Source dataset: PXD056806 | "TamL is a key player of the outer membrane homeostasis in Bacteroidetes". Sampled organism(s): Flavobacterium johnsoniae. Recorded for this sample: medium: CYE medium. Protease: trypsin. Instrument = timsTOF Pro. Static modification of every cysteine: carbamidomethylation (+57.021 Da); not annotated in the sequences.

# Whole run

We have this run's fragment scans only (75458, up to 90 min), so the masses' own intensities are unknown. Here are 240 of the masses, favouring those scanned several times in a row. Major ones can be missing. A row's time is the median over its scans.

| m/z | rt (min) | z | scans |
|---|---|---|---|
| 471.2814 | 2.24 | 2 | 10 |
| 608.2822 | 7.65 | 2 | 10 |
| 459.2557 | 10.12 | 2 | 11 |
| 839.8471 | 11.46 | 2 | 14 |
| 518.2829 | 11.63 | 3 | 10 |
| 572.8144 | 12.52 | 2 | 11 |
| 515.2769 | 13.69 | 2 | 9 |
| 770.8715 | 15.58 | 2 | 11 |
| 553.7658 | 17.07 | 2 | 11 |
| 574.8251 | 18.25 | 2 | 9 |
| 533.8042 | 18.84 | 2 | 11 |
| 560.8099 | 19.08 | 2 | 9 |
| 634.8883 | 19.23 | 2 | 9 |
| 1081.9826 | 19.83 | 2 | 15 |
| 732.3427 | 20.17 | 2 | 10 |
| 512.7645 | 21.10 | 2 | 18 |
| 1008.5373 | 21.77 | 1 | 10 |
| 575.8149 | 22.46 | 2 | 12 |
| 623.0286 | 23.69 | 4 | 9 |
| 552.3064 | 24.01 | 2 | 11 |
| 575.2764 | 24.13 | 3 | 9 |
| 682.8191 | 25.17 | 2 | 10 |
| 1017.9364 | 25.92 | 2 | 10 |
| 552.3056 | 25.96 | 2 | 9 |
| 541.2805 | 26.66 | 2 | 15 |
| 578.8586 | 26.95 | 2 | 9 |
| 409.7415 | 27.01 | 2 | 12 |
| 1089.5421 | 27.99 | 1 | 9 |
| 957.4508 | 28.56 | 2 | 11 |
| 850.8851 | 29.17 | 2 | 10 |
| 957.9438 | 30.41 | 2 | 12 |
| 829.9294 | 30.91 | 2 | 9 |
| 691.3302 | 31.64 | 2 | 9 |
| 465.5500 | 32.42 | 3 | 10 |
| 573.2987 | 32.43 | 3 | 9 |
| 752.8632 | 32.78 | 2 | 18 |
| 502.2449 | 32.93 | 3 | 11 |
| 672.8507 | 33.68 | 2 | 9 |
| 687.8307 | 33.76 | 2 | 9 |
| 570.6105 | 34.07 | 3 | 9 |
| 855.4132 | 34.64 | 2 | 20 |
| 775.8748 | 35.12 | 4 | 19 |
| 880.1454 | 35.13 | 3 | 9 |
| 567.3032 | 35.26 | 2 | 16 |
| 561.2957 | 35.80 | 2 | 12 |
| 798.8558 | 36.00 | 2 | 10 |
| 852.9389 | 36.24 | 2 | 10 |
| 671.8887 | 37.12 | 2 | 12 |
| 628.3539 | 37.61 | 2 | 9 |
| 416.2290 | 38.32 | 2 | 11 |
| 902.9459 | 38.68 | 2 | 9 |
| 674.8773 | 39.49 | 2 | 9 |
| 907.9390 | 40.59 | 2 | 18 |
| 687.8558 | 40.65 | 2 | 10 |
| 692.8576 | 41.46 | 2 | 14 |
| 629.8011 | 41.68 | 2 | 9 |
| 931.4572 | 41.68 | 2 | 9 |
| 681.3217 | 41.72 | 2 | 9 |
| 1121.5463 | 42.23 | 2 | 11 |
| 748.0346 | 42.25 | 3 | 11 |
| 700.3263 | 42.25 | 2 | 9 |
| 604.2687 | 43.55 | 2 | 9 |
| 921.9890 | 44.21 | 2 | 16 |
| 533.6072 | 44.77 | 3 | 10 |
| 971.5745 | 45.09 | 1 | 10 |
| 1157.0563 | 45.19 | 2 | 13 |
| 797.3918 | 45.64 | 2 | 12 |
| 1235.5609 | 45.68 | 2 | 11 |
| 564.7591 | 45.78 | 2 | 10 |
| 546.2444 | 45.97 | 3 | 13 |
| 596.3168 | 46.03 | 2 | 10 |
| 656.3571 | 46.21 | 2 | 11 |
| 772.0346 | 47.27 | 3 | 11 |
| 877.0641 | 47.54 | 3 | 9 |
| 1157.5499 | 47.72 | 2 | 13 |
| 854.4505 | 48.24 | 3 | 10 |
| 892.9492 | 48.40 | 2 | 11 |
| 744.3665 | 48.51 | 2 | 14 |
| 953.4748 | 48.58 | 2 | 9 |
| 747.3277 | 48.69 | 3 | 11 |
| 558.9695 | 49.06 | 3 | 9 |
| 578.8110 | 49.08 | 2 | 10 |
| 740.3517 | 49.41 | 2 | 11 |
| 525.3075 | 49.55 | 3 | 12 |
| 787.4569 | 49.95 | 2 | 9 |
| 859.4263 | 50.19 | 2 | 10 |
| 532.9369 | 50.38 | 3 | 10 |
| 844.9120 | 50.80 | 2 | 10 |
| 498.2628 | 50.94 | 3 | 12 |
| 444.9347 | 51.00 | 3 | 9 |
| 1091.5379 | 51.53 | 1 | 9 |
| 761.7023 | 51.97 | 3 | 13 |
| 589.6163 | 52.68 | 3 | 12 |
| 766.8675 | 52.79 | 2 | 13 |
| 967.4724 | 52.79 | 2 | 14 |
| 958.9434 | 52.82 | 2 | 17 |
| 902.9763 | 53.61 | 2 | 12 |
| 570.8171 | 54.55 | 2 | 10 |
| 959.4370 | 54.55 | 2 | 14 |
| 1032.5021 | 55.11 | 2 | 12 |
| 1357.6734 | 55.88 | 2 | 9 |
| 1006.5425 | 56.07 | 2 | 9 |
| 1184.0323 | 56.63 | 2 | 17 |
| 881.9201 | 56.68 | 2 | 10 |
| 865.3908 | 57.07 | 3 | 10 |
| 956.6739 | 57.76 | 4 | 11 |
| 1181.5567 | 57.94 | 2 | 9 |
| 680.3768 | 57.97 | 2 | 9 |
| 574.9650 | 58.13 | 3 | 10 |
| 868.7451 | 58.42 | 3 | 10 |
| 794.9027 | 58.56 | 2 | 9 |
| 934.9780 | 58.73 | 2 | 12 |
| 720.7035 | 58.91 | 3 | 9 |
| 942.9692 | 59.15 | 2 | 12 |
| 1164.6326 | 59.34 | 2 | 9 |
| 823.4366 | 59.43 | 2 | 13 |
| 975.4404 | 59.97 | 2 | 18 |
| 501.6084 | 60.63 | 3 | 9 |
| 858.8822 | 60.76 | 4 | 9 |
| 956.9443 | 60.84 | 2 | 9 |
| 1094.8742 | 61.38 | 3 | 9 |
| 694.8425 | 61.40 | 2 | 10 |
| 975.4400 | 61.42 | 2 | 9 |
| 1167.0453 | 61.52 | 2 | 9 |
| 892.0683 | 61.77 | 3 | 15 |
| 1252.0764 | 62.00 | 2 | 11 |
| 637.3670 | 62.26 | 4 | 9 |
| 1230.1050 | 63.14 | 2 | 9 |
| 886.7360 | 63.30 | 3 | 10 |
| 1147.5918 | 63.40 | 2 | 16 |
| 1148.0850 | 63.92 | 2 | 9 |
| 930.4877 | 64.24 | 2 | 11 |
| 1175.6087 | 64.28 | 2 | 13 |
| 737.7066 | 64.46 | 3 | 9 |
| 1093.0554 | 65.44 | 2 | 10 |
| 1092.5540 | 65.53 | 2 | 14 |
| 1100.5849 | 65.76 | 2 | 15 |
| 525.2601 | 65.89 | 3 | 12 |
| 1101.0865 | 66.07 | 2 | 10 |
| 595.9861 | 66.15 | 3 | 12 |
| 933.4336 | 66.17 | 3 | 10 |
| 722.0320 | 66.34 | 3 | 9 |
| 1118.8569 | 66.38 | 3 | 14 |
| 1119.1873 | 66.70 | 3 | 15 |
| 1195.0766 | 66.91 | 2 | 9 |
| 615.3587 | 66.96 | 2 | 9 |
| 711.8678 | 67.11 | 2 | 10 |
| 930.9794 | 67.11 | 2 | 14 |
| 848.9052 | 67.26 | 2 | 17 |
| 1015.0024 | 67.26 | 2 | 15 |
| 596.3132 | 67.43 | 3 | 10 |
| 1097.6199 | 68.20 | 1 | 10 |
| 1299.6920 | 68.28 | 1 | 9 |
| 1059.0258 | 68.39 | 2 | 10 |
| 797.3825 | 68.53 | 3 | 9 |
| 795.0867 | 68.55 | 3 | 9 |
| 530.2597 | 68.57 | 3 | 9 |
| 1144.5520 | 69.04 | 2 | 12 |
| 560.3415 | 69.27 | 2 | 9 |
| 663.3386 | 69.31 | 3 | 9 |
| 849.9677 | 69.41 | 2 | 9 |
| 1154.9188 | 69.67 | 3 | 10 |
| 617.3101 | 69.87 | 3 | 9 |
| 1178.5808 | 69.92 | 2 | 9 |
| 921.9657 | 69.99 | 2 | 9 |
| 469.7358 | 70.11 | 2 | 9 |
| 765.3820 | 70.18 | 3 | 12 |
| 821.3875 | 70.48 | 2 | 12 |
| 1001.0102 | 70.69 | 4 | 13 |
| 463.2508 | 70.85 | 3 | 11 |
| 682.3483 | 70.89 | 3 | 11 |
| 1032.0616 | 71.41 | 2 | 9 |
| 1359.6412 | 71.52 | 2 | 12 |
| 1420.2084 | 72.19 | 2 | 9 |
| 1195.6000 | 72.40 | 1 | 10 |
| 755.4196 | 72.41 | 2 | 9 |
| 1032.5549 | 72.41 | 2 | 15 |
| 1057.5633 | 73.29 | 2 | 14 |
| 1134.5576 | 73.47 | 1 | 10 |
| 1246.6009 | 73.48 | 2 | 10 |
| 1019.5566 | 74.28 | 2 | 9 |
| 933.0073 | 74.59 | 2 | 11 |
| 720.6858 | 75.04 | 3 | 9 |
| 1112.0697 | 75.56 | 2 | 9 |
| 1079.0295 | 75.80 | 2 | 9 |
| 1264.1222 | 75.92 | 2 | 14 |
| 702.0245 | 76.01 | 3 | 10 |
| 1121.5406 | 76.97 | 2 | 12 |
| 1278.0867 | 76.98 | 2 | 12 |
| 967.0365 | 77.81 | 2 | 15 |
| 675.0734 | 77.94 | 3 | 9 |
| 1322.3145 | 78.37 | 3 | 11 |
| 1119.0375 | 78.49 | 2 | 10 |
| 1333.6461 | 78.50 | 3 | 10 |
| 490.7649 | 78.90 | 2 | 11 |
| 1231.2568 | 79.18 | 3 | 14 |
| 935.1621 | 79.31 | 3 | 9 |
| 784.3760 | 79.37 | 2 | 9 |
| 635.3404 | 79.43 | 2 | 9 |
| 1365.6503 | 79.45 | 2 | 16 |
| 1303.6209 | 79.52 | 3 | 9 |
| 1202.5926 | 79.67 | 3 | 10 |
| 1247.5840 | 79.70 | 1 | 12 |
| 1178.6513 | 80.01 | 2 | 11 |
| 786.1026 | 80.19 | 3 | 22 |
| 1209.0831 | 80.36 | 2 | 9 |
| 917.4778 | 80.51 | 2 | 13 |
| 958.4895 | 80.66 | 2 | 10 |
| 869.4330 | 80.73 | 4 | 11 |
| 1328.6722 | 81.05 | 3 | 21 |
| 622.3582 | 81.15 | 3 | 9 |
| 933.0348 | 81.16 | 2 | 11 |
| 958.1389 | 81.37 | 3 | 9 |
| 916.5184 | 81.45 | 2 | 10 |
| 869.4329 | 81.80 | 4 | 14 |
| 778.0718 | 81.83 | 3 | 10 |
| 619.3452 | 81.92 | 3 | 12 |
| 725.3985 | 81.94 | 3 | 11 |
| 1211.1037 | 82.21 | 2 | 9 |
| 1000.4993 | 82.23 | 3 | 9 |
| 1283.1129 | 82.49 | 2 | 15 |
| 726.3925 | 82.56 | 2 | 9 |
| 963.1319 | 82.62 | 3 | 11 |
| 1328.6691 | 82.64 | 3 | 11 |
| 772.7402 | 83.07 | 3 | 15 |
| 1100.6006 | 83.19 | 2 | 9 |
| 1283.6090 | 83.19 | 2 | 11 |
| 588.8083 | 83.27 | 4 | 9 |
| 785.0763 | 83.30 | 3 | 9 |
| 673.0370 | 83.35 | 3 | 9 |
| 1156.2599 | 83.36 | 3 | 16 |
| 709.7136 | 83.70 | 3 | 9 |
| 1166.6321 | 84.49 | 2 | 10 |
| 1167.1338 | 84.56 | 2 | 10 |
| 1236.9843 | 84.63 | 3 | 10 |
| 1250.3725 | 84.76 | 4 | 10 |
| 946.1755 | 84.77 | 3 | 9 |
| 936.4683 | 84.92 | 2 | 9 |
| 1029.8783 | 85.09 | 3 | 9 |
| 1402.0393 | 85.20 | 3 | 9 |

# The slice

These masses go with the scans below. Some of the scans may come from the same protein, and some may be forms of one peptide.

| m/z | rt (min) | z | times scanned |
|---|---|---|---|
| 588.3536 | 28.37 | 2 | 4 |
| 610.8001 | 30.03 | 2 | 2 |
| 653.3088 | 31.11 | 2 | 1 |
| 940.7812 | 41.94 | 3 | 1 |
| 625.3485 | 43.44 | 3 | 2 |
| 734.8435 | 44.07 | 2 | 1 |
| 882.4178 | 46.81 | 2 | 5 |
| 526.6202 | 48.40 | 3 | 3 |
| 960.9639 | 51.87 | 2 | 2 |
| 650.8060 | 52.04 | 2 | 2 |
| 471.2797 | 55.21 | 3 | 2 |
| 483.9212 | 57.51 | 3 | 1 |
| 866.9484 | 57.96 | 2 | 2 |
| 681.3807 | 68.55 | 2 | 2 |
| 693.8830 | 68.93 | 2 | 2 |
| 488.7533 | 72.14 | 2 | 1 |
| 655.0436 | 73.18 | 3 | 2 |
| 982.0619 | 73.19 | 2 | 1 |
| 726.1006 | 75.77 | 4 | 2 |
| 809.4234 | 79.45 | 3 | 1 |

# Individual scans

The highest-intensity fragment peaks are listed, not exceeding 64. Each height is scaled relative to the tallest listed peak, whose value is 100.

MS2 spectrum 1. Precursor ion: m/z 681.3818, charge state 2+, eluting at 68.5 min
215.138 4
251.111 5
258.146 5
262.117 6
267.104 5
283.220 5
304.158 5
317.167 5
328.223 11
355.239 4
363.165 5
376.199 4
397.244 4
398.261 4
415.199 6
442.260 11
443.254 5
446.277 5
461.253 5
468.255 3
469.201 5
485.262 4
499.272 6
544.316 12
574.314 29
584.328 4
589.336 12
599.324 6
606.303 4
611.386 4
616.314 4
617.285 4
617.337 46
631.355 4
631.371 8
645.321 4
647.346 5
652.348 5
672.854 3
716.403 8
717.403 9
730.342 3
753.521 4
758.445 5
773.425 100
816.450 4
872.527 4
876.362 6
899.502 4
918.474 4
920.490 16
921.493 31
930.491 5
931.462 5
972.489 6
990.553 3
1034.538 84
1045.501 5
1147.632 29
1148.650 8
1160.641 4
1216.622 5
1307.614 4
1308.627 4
Candidates:
#1 TLINFGVNGSALR	0.99
Protein: SusC-like TonB-dependent receptor (Fjoh_3127, A5FF77)
Peaks accounted for:
215.138 → b2
262.117 → int NF
328.223 → b3
442.260 → b4
446.277 → y4
574.314 → y11^2
589.336 → b5
599.324 → y6-18
617.337 → y6
672.854 → prec-17^2
716.403 → y7
773.425 → y8
920.490 → y9
1034.538 → y10
1147.632 → y11

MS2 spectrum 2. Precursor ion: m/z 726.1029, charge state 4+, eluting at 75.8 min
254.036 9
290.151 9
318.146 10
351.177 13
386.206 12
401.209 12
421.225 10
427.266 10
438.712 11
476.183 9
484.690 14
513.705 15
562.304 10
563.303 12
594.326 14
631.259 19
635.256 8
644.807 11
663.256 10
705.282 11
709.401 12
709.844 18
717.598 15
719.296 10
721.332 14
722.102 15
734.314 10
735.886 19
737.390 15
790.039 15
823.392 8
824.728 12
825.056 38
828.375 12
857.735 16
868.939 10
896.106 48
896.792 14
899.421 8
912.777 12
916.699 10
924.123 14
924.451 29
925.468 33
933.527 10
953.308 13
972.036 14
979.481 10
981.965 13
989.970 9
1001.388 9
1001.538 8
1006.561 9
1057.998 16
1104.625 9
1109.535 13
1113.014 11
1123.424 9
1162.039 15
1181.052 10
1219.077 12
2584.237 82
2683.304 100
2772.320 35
Candidates:
#1 MSVLNQNHNMFDEHTVLETVLMGNK	0.90
Protein: Probable ATP-binding protein YbiT (SAMN05444388_10220, A0A1M6XU67)
Peaks accounted for:
290.151 → a3
318.146 → b3
562.304 → y5
594.326 → y11-17^2
735.886 → y13^2
924.123 → y24^3
924.451 → b8
1057.998 → y18^2
1162.039 → b20-17^2
2584.237 → b22
2683.304 → y23

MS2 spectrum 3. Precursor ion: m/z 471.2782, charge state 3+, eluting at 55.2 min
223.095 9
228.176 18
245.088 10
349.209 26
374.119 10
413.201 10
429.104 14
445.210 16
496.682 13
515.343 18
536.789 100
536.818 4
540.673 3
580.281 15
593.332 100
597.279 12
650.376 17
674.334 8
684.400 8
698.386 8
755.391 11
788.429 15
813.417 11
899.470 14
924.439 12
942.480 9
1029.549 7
Candidates:
#1 ILIIEDEAAIRR	0.60
#2 IIIIEDEAAIRR	0.30
Protein: DNA-binding transcriptional response regulator, NtrC family, contains REC, AAA-type ATPase, and a Fis-type DNA-binding domains (SAMN05444388_102628, A0A1M5JPQ4)
Peaks accounted for (first sequence):
349.209 → y6-18^2
374.119 → int EDE
515.343 → y4
536.789 → y9^2
593.332 → y10^2
698.386 → y6-17
813.417 → y7-17
942.480 → y8-17

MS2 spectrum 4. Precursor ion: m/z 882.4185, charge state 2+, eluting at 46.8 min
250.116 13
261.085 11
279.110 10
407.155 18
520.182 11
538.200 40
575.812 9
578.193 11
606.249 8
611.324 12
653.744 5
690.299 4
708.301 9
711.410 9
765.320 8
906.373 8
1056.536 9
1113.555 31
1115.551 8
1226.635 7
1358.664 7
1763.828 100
Candidates:
#1 NYEMIGESESINHIK	0.90
Protein: DNA-binding transcriptional response regulator, NtrC family, contains REC, AAA-type ATPase, and a Fis-type DNA-binding domains (SAMN05444388_102628, A0A1M5JPQ4)
Peaks accounted for:
250.116 → a2
261.085 → b2-17
407.155 → b3
520.182 → b4-18
538.200 → b4
690.299 → b6-18
708.301 → b6
711.410 → y6
906.373 → b8-18
1056.536 → y9
1113.555 → y10
1226.635 → y11
1763.828 → prec

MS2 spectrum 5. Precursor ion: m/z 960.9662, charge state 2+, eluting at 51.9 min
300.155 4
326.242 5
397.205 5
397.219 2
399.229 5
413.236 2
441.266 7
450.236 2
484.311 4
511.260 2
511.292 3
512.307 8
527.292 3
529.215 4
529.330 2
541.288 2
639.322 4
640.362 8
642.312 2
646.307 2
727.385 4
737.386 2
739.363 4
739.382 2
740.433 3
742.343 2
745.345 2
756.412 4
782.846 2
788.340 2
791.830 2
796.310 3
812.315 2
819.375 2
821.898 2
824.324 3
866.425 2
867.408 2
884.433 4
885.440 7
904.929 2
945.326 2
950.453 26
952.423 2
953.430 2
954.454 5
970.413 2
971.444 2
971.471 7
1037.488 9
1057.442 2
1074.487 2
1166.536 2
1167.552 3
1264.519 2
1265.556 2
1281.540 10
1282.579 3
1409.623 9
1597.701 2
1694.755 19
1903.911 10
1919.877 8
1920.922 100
Candidates:
#1 ILVDAQDESPNDLNSYK	0.99
Protein: SusC-like TonB-dependent receptor (Fjoh_3127, A5FF77)
Peaks accounted for:
326.242 → b3
397.205 → y3
441.266 → b4
484.311 → a5
511.260 → y4
512.307 → b5
640.362 → b6
737.386 → b7-18
739.363 → y6
866.425 → b8-18
867.408 → b8-17
884.433 → b8
950.453 → y8
954.454 → b9-17
971.471 → b9
1037.488 → y9
1166.536 → y10
1264.519 → y11-17
1281.540 → y11
1409.623 → y12
1694.755 → y15
1920.922 → prec

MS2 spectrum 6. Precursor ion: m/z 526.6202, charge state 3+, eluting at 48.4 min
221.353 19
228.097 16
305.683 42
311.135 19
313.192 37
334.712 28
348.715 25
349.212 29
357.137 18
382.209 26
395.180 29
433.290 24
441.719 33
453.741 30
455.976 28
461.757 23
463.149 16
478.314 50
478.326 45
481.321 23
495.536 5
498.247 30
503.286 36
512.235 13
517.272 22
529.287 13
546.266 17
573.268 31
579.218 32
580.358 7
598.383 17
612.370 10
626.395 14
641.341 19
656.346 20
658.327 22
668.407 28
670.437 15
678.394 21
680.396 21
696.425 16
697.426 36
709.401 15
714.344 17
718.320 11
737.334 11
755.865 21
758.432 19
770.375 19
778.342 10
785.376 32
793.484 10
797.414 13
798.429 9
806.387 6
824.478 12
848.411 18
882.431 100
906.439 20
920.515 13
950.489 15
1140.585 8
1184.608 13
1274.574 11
Candidates:
#1 KVLHFAPEQAFYK	0.90
Protein: Methyltransferase domain-containing protein (SAMN05444388_101144, A0A1M6RNV2)
Peaks accounted for:
313.192 → b5^2
348.715 → b6^2
441.719 → y7^2
461.757 → b8^2
478.314 → b4
517.272 → b9-17^2
573.268 → int PEQAF
656.346 → y5
696.425 → b6
785.376 → y6
793.484 → b7
882.431 → y7

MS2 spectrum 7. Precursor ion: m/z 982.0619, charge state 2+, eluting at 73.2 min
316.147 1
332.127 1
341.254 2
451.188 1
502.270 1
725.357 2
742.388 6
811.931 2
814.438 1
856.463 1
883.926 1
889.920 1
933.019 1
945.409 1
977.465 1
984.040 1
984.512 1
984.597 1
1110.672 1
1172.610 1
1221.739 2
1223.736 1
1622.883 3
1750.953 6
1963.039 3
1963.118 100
Candidates:
#1 VLKPGGMAILQIPQDLNR	0.60
Protein: Methyltransferase domain-containing protein (SAMN05444388_101144, A0A1M6RNV2), if the peptide is right
Peaks accounted for:
341.254 → b3
725.357 → y6-17
742.388 → y6
811.931 → y15^2
1221.739 → b12
1622.883 → y15
1750.953 → y16
1963.118 → prec

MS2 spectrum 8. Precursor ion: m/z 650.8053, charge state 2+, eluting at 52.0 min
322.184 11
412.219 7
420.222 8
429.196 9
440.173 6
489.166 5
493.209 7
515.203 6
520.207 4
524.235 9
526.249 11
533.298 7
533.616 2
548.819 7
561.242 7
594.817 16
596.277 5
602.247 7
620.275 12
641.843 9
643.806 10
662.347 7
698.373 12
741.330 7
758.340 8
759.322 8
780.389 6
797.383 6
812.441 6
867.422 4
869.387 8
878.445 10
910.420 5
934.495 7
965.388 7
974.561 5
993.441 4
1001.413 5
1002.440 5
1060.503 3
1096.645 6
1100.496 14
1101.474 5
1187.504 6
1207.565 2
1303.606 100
Candidates:
#1 LSVDQYAFDDK	0.90
Protein: SusC-like TonB-dependent receptor (Fjoh_3127, A5FF77)
Peaks accounted for:
524.235 → y4
526.249 → b5-17
758.340 → y6
1001.413 → y8
1100.496 → y9
1187.504 → y10

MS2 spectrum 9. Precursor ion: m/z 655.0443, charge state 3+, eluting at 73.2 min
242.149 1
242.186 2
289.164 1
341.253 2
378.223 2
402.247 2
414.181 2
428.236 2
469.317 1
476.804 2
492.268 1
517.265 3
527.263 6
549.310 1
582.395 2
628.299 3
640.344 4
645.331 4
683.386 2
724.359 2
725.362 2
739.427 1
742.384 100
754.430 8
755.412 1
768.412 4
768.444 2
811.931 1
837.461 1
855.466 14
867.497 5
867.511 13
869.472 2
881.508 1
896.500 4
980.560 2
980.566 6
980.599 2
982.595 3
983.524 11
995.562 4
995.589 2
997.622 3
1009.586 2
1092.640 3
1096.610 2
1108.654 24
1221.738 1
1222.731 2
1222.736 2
Candidates:
#1 VLKPGGMAILQIPQDLNR	0.99
Protein: Methyltransferase domain-containing protein (SAMN05444388_101144, A0A1M6RNV2)
Peaks accounted for:
242.149 → int LQ
242.186 → int LK
289.164 → y2
341.253 → b3
402.247 → y3
414.181 → int PGGMA
428.236 → y7^2
492.268 → y8^2
517.265 → y4
527.263 → int PGGMAI
628.299 → y5-17
645.331 → y5
683.386 → b7
725.362 → y6-17
742.384 → y6
754.430 → b8
811.931 → y15^2
837.461 → y7-18
855.466 → y7
867.511 → b9
980.599 → b10
983.524 → y8
1096.610 → y9
1108.654 → b11
1221.738 → b12
1222.731 → b12 13C

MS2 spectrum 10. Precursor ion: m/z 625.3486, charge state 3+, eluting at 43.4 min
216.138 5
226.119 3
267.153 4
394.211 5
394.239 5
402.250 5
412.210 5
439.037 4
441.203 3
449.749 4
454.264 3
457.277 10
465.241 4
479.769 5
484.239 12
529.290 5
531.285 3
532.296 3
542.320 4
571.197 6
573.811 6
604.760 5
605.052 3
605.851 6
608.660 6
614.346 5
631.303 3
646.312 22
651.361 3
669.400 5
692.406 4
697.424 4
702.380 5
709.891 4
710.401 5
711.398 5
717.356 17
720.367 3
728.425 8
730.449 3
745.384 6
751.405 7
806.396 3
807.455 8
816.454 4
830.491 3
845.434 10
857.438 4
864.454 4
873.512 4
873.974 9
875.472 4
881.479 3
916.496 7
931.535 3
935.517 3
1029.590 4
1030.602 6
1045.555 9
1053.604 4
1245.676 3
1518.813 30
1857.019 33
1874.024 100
Candidates:
#1 KNLTTAVTSIKADELNR	0.99
Protein: SusC-like TonB-dependent receptor (Fjoh_3127, A5FF77)
Peaks accounted for:
226.119 → b2-17
402.250 → y3
449.749 → b9-18^2
457.277 → b4
479.769 → y8^2
531.285 → y4
573.811 → y10^2
605.851 → b12-18^2
614.346 → y11-18^2
646.312 → y5
711.398 → b7-17
717.356 → y6
728.425 → b7
751.405 → y14-17^2
807.455 → y15-18^2
816.454 → y15^2
845.434 → y7
864.454 → y16-18^2
916.496 → b9
1029.590 → b10
1045.555 → y9
1245.676 → y11
1518.813 → y14
1874.024 → prec

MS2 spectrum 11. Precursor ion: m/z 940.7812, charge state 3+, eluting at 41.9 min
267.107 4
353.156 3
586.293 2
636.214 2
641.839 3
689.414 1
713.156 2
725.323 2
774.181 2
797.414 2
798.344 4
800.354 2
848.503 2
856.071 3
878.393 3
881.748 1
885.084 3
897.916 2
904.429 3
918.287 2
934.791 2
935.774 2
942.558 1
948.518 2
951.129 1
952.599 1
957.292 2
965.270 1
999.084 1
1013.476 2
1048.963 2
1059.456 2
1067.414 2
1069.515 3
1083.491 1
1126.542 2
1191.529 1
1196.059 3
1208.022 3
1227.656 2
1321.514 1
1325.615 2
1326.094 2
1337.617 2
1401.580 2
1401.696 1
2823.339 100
Candidates:
#1 AVSSSHNISMSGGGEHGNYTASITSIQK	0.90
Protein: SusC-like TonB-dependent receptor (Fjoh_3127, A5FF77)
Peaks accounted for:
641.839 → y12^2
689.414 → y6
798.344 → b17^2
934.791 → prec-18^3
948.518 → y9
1069.515 → y21^2
1083.491 → b11-18
1126.542 → y22^2
1208.022 → b25-18^2
1325.615 → y26^2
1337.617 → b27^2
1401.580 → b15
1401.696 → y13-18

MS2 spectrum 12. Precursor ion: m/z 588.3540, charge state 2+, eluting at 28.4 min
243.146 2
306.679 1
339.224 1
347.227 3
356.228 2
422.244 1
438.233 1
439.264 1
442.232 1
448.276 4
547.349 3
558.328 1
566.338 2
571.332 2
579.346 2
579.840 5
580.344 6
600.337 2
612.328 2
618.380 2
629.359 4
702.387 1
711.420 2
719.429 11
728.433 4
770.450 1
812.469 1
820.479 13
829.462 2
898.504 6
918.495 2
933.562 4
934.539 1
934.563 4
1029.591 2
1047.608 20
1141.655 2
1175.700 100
Against scan 10, this peptide measures about 698.33 Da lighter. Shared peaks include scan 10's b7 and b10. Shifted by that mass: that scan's y9 to 347.227 (y3 here), y11 to 547.349 (y5 here), y14 to 820.479 (y8 here).
Candidates:
#1 KNLTTAVTSIK	0.99
Protein: SusC-like TonB-dependent receptor (Fjoh_3127, A5FF77)
Peaks accounted for:
243.146 → b2
347.227 → y3
356.228 → b3
439.264 → b4-18
448.276 → y4
547.349 → y5
558.328 → b5
579.346 → prec-18^2
579.840 → prec-17^2
580.344 → prec-17^2 13C
612.328 → b6-17
618.380 → y6
629.359 → b6
719.429 → y7
728.433 → b7
820.479 → y8
829.462 → b8
898.504 → b9-18
933.562 → y9
934.563 → y9 13C
1029.591 → b10
1047.608 → y10
1175.700 → prec

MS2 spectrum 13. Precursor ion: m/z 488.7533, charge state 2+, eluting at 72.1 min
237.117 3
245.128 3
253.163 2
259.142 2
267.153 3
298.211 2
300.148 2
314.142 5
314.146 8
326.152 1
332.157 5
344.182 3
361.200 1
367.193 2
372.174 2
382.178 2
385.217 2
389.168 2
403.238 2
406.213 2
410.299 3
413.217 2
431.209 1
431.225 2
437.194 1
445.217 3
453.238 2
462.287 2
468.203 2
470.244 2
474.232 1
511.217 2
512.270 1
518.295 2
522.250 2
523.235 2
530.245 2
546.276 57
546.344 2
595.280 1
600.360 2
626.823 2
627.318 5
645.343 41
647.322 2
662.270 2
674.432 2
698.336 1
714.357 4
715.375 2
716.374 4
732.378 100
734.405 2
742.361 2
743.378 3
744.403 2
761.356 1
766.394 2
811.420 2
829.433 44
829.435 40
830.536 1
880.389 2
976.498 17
Candidates:
#1 FPSVGGAWR	0.99
Protein: SusC-like TonB-dependent receptor (Fjoh_3127, A5FF77)
Peaks accounted for:
245.128 → b2
314.146 → b3-18
332.157 → b3
361.200 → y2
406.213 → y8-18^2
413.217 → b4-18
431.225 → b4
470.244 → b5-18
546.276 → y5
645.343 → y6
714.357 → y7-18
732.378 → y7
811.420 → y8-18
829.433 → y8
976.498 → prec

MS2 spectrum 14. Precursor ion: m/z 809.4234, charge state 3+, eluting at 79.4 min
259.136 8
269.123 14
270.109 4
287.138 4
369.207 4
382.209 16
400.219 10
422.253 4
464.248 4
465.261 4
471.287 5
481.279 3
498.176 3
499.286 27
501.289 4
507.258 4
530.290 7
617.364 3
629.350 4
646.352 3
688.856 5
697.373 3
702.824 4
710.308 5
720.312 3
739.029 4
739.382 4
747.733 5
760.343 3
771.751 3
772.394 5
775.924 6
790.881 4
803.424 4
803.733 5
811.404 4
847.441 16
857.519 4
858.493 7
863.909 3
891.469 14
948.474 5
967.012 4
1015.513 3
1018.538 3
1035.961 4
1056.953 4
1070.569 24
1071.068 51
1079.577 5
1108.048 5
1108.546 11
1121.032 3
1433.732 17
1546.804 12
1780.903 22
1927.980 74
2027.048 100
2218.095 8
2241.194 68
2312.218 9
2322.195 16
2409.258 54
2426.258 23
Candidates:
#1 NATLVFSFIGFEDQPVKLDGTK	0.99
Protein: SusC-like TonB-dependent receptor (Fjoh_3127, A5FF77)
Peaks accounted for:
259.136 → a3
269.123 → b3-18
270.109 → b3-17
287.138 → b3
382.209 → b4-18
400.219 → b4
481.279 → b5-18
499.286 → b5
646.352 → b6
688.856 → y12^2
747.733 → y20^3
803.424 → prec-18^3
847.441 → y15^2
857.519 → y8
1070.569 → y19^2
1071.068 → y19^2 13C
1433.732 → y13
1546.804 → y14
1780.903 → y16
1927.980 → y17
2027.048 → y18
2241.194 → y20
2312.218 → y21
2426.258 → prec

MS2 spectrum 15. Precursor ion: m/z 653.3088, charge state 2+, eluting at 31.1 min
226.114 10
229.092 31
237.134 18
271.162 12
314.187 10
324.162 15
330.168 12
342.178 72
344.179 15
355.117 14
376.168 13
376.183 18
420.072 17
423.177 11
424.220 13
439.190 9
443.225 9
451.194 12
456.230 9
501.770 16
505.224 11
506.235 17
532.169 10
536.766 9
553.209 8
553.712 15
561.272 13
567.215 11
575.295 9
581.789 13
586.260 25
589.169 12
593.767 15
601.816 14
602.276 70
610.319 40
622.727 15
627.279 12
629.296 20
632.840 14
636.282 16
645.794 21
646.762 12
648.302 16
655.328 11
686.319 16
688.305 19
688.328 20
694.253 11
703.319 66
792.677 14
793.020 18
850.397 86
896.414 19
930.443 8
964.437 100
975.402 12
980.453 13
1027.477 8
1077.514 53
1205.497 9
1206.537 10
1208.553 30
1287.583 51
Candidates:
#1 NNLNFTPENDK	0.99
Protein: SusC-like TonB-dependent receptor (Fjoh_3127, A5FF77)
Peaks accounted for:
229.092 → b2
314.187 → a3
324.162 → b3-18
342.178 → b3
376.183 → y3
439.190 → b4-17
505.224 → y4
586.260 → b5-17
602.276 → y5
686.319 → b6-18
703.319 → y6
850.397 → y7
930.443 → b8
964.437 → y8
1077.514 → y9

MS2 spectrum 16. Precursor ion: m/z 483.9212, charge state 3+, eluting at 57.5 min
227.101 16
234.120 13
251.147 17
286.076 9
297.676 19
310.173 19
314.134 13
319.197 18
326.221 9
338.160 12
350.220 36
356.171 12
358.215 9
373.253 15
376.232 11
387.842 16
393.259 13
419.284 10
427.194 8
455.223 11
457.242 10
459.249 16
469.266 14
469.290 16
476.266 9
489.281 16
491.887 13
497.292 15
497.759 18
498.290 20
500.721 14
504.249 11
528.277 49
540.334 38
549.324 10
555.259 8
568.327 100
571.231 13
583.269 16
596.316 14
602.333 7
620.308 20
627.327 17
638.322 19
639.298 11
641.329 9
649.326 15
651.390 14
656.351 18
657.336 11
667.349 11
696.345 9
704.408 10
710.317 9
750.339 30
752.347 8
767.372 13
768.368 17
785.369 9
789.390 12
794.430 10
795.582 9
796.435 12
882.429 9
Against scan 6, this peptide measures about 128.10 Da lighter. Shared peaks include that scan's y5, y6 and y7. Moved by the same mass: scan 6's b4 to 350.220 (b3 here), b6 to 568.327 (b5 here).
Candidates:
#1 VLHFAPEQAFYK	0.99
Protein: Methyltransferase domain-containing protein (SAMN05444388_101144, A0A1M6RNV2)
Peaks accounted for:
310.173 → y2
350.220 → b3
356.171 → int HFA
457.242 → y3
469.290 → a4
497.292 → b4
528.277 → y4
568.327 → b5
656.351 → y5
767.372 → y6-18
768.368 → y6-17
785.369 → y6
794.430 → b7
882.429 → y7

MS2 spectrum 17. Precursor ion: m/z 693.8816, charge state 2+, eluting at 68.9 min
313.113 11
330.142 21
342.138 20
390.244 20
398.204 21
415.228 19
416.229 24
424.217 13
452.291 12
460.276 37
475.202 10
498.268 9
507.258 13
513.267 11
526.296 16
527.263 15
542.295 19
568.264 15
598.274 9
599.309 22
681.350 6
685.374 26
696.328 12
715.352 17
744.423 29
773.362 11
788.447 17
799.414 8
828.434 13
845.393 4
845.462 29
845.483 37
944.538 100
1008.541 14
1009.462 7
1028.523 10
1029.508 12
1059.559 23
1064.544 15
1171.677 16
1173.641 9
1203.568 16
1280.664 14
Candidates:
#1 TNNLVGNITAELK	0.99
Protein: SusC-like TonB-dependent receptor (Fjoh_3127, A5FF77)
Peaks accounted for:
313.113 → b3-17
330.142 → b3
460.276 → y4
542.295 → b5
599.309 → b6
685.374 → prec-17^2
696.328 → b7-17
788.447 → y7
828.434 → y8-17
845.483 → y8
944.538 → y9
1171.677 → y11

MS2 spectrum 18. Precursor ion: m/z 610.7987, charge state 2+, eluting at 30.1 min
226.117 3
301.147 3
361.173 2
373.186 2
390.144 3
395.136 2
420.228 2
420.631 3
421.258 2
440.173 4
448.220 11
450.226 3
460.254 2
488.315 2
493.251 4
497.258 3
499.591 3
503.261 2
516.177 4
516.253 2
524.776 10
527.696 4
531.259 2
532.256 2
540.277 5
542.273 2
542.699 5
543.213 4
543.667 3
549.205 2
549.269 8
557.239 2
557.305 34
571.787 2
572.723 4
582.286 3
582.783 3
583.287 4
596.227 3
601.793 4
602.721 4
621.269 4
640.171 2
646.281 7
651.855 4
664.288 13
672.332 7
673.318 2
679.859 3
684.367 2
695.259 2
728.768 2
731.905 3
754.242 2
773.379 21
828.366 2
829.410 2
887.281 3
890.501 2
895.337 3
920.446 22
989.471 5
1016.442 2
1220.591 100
Candidates:
#1 GDKFTDPIDGR	0.99
Protein: Methyltransferase domain-containing protein (SAMN05444388_101144, A0A1M6RNV2)
Peaks accounted for:
301.147 → b3
448.220 → b4
460.254 → y4
516.253 → y9-17^2
524.776 → y9^2
531.259 → b5-18
540.277 → y5-17
549.269 → b5
557.305 → y5
582.286 → y10^2
582.783 → y10^2 13C
583.287 → y10^2 13C2
601.793 → prec-18^2
646.281 → b6-18
664.288 → b6
672.332 → y6
773.379 → y7
920.446 → y8
989.471 → b9
1220.591 → prec

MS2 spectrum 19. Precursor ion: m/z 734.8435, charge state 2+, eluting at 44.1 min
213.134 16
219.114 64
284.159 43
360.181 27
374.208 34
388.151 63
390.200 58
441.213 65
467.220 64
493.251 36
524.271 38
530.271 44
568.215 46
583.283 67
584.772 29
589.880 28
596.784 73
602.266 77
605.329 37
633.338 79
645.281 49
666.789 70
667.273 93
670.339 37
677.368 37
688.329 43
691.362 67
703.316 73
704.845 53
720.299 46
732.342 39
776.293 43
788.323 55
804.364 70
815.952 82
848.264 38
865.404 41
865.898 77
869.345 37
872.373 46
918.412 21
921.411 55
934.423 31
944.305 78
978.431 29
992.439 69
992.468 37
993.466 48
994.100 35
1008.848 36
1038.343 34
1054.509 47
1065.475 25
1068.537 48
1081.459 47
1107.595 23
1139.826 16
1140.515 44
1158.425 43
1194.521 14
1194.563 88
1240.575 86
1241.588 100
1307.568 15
Candidates:
#1 EVTFADDSITDQK	0.90
Protein: Methyltransferase domain-containing protein (SAMN05444388_101144, A0A1M6RNV2)
Peaks accounted for:
390.200 → y3
530.271 → b5-18
645.281 → b6-18
691.362 → y6
921.411 → y8
978.431 → b9
992.439 → y9
1194.521 → b11
1240.575 → y11
1241.588 → y11 13C

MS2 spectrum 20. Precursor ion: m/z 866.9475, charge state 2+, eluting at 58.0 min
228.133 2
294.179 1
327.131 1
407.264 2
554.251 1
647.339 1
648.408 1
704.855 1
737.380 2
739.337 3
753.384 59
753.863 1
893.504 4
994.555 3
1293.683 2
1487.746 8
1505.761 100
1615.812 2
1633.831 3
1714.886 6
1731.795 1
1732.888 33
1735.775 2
Candidates:
#1 VQPDGGGQTGSTLQIFK	0.99
Protein: SusC-like TonB-dependent receptor (Fjoh_3127, A5FF77)
Peaks accounted for:
228.133 → b2
294.179 → y2
327.131 → int PDGG
407.264 → y3
554.251 → b6
647.339 → y13^2
648.408 → y5
704.855 → y14^2
739.337 → b8
753.384 → y15^2
893.504 → y8
994.555 → y9
1293.683 → y13
1487.746 → y15-18
1505.761 → y15
1615.812 → y16-18
1633.831 → y16
1732.888 → prec

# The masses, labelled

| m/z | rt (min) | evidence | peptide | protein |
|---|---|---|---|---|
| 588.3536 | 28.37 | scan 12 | KNLTTAVTSIK | SusC-like TonB-dependent receptor (A5FF77) |
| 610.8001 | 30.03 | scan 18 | GDKFTDPIDGR | Methyltransferase domain-containing protein (A0A1M6RNV2) |
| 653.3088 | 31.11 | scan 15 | NNLNFTPENDK | SusC-like TonB-dependent receptor (A5FF77) |
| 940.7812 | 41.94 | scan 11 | AVSSSHNISMSGGGEHGNYTASITSIQK | SusC-like TonB-dependent receptor (A5FF77) |
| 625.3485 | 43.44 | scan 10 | KNLTTAVTSIKADELNR | SusC-like TonB-dependent receptor (A5FF77) |
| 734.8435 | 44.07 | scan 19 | EVTFADDSITDQK | Methyltransferase domain-containing protein (A0A1M6RNV2) |
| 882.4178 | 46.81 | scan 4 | NYEMIGESESINHIK | DNA-binding transcriptional response regulator, NtrC family, contains REC, AAA-type ATPase, and a Fis-type DNA-binding domains (A0A1M5JPQ4) |
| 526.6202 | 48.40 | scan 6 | KVLHFAPEQAFYK | Methyltransferase domain-containing protein (A0A1M6RNV2) |
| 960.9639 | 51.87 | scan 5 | ILVDAQDESPNDLNSYK | SusC-like TonB-dependent receptor (A5FF77) |
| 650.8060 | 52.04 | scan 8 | LSVDQYAFDDK | SusC-like TonB-dependent receptor (A5FF77) |
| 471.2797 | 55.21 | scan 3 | ILIIEDEAAIRR (I or L uncertain) | DNA-binding transcriptional response regulator, NtrC family, contains REC, AAA-type ATPase, and a Fis-type DNA-binding domains (A0A1M5JPQ4) |
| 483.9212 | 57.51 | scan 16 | VLHFAPEQAFYK | Methyltransferase domain-containing protein (A0A1M6RNV2) |
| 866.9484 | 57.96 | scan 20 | VQPDGGGQTGSTLQIFK | SusC-like TonB-dependent receptor (A5FF77) |
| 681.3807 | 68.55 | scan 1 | TLINFGVNGSALR | SusC-like TonB-dependent receptor (A5FF77) |
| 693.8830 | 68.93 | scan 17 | TNNLVGNITAELK | SusC-like TonB-dependent receptor (A5FF77) |
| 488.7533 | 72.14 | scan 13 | FPSVGGAWR | SusC-like TonB-dependent receptor (A5FF77) |
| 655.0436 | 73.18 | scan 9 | VLKPGGMAILQIPQDLNR | Methyltransferase domain-containing protein (A0A1M6RNV2) |
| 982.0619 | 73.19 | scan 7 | VLKPGGMAILQIPQDLNR (uncertain) | Methyltransferase domain-containing protein (A0A1M6RNV2), if the peptide is right |
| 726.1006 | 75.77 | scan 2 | MSVLNQNHNMFDEHTVLETVLMGNK | Probable ATP-binding protein YbiT (A0A1M6XU67) |
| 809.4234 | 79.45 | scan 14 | NATLVFSFIGFEDQPVKLDGTK | SusC-like TonB-dependent receptor (A5FF77) |

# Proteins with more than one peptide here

- Scans 1, 5, 8, 10, 11, 12, 13, 14, 15, 17 and 20: 11 peptides of SusC-like TonB-dependent receptor (Fjoh_3127, A5FF77). These scans cover residues 68-89, 117-133, 266-276, 292-319, 335-345, 413-425, 472-484, 607-615, 790-806 and 903-919 of its 1003 residues.
- Scans 3 and 4: 2 peptides of DNA-binding transcriptional response regulator, NtrC family, contains REC, AAA-type ATPase, and a Fis-type DNA-binding domains (SAMN05444388_102628, A0A1M5JPQ4). These scans cover residues 4-15 and 138-152 of its 387 residues.
- Scans 6, 9, 16, 18 and 19: 5 peptides of Methyltransferase domain-containing protein (SAMN05444388_101144, A0A1M6RNV2). These scans cover residues 34-44, 91-103 and 164-194 of its 257 residues. Scan 7 may belong here too.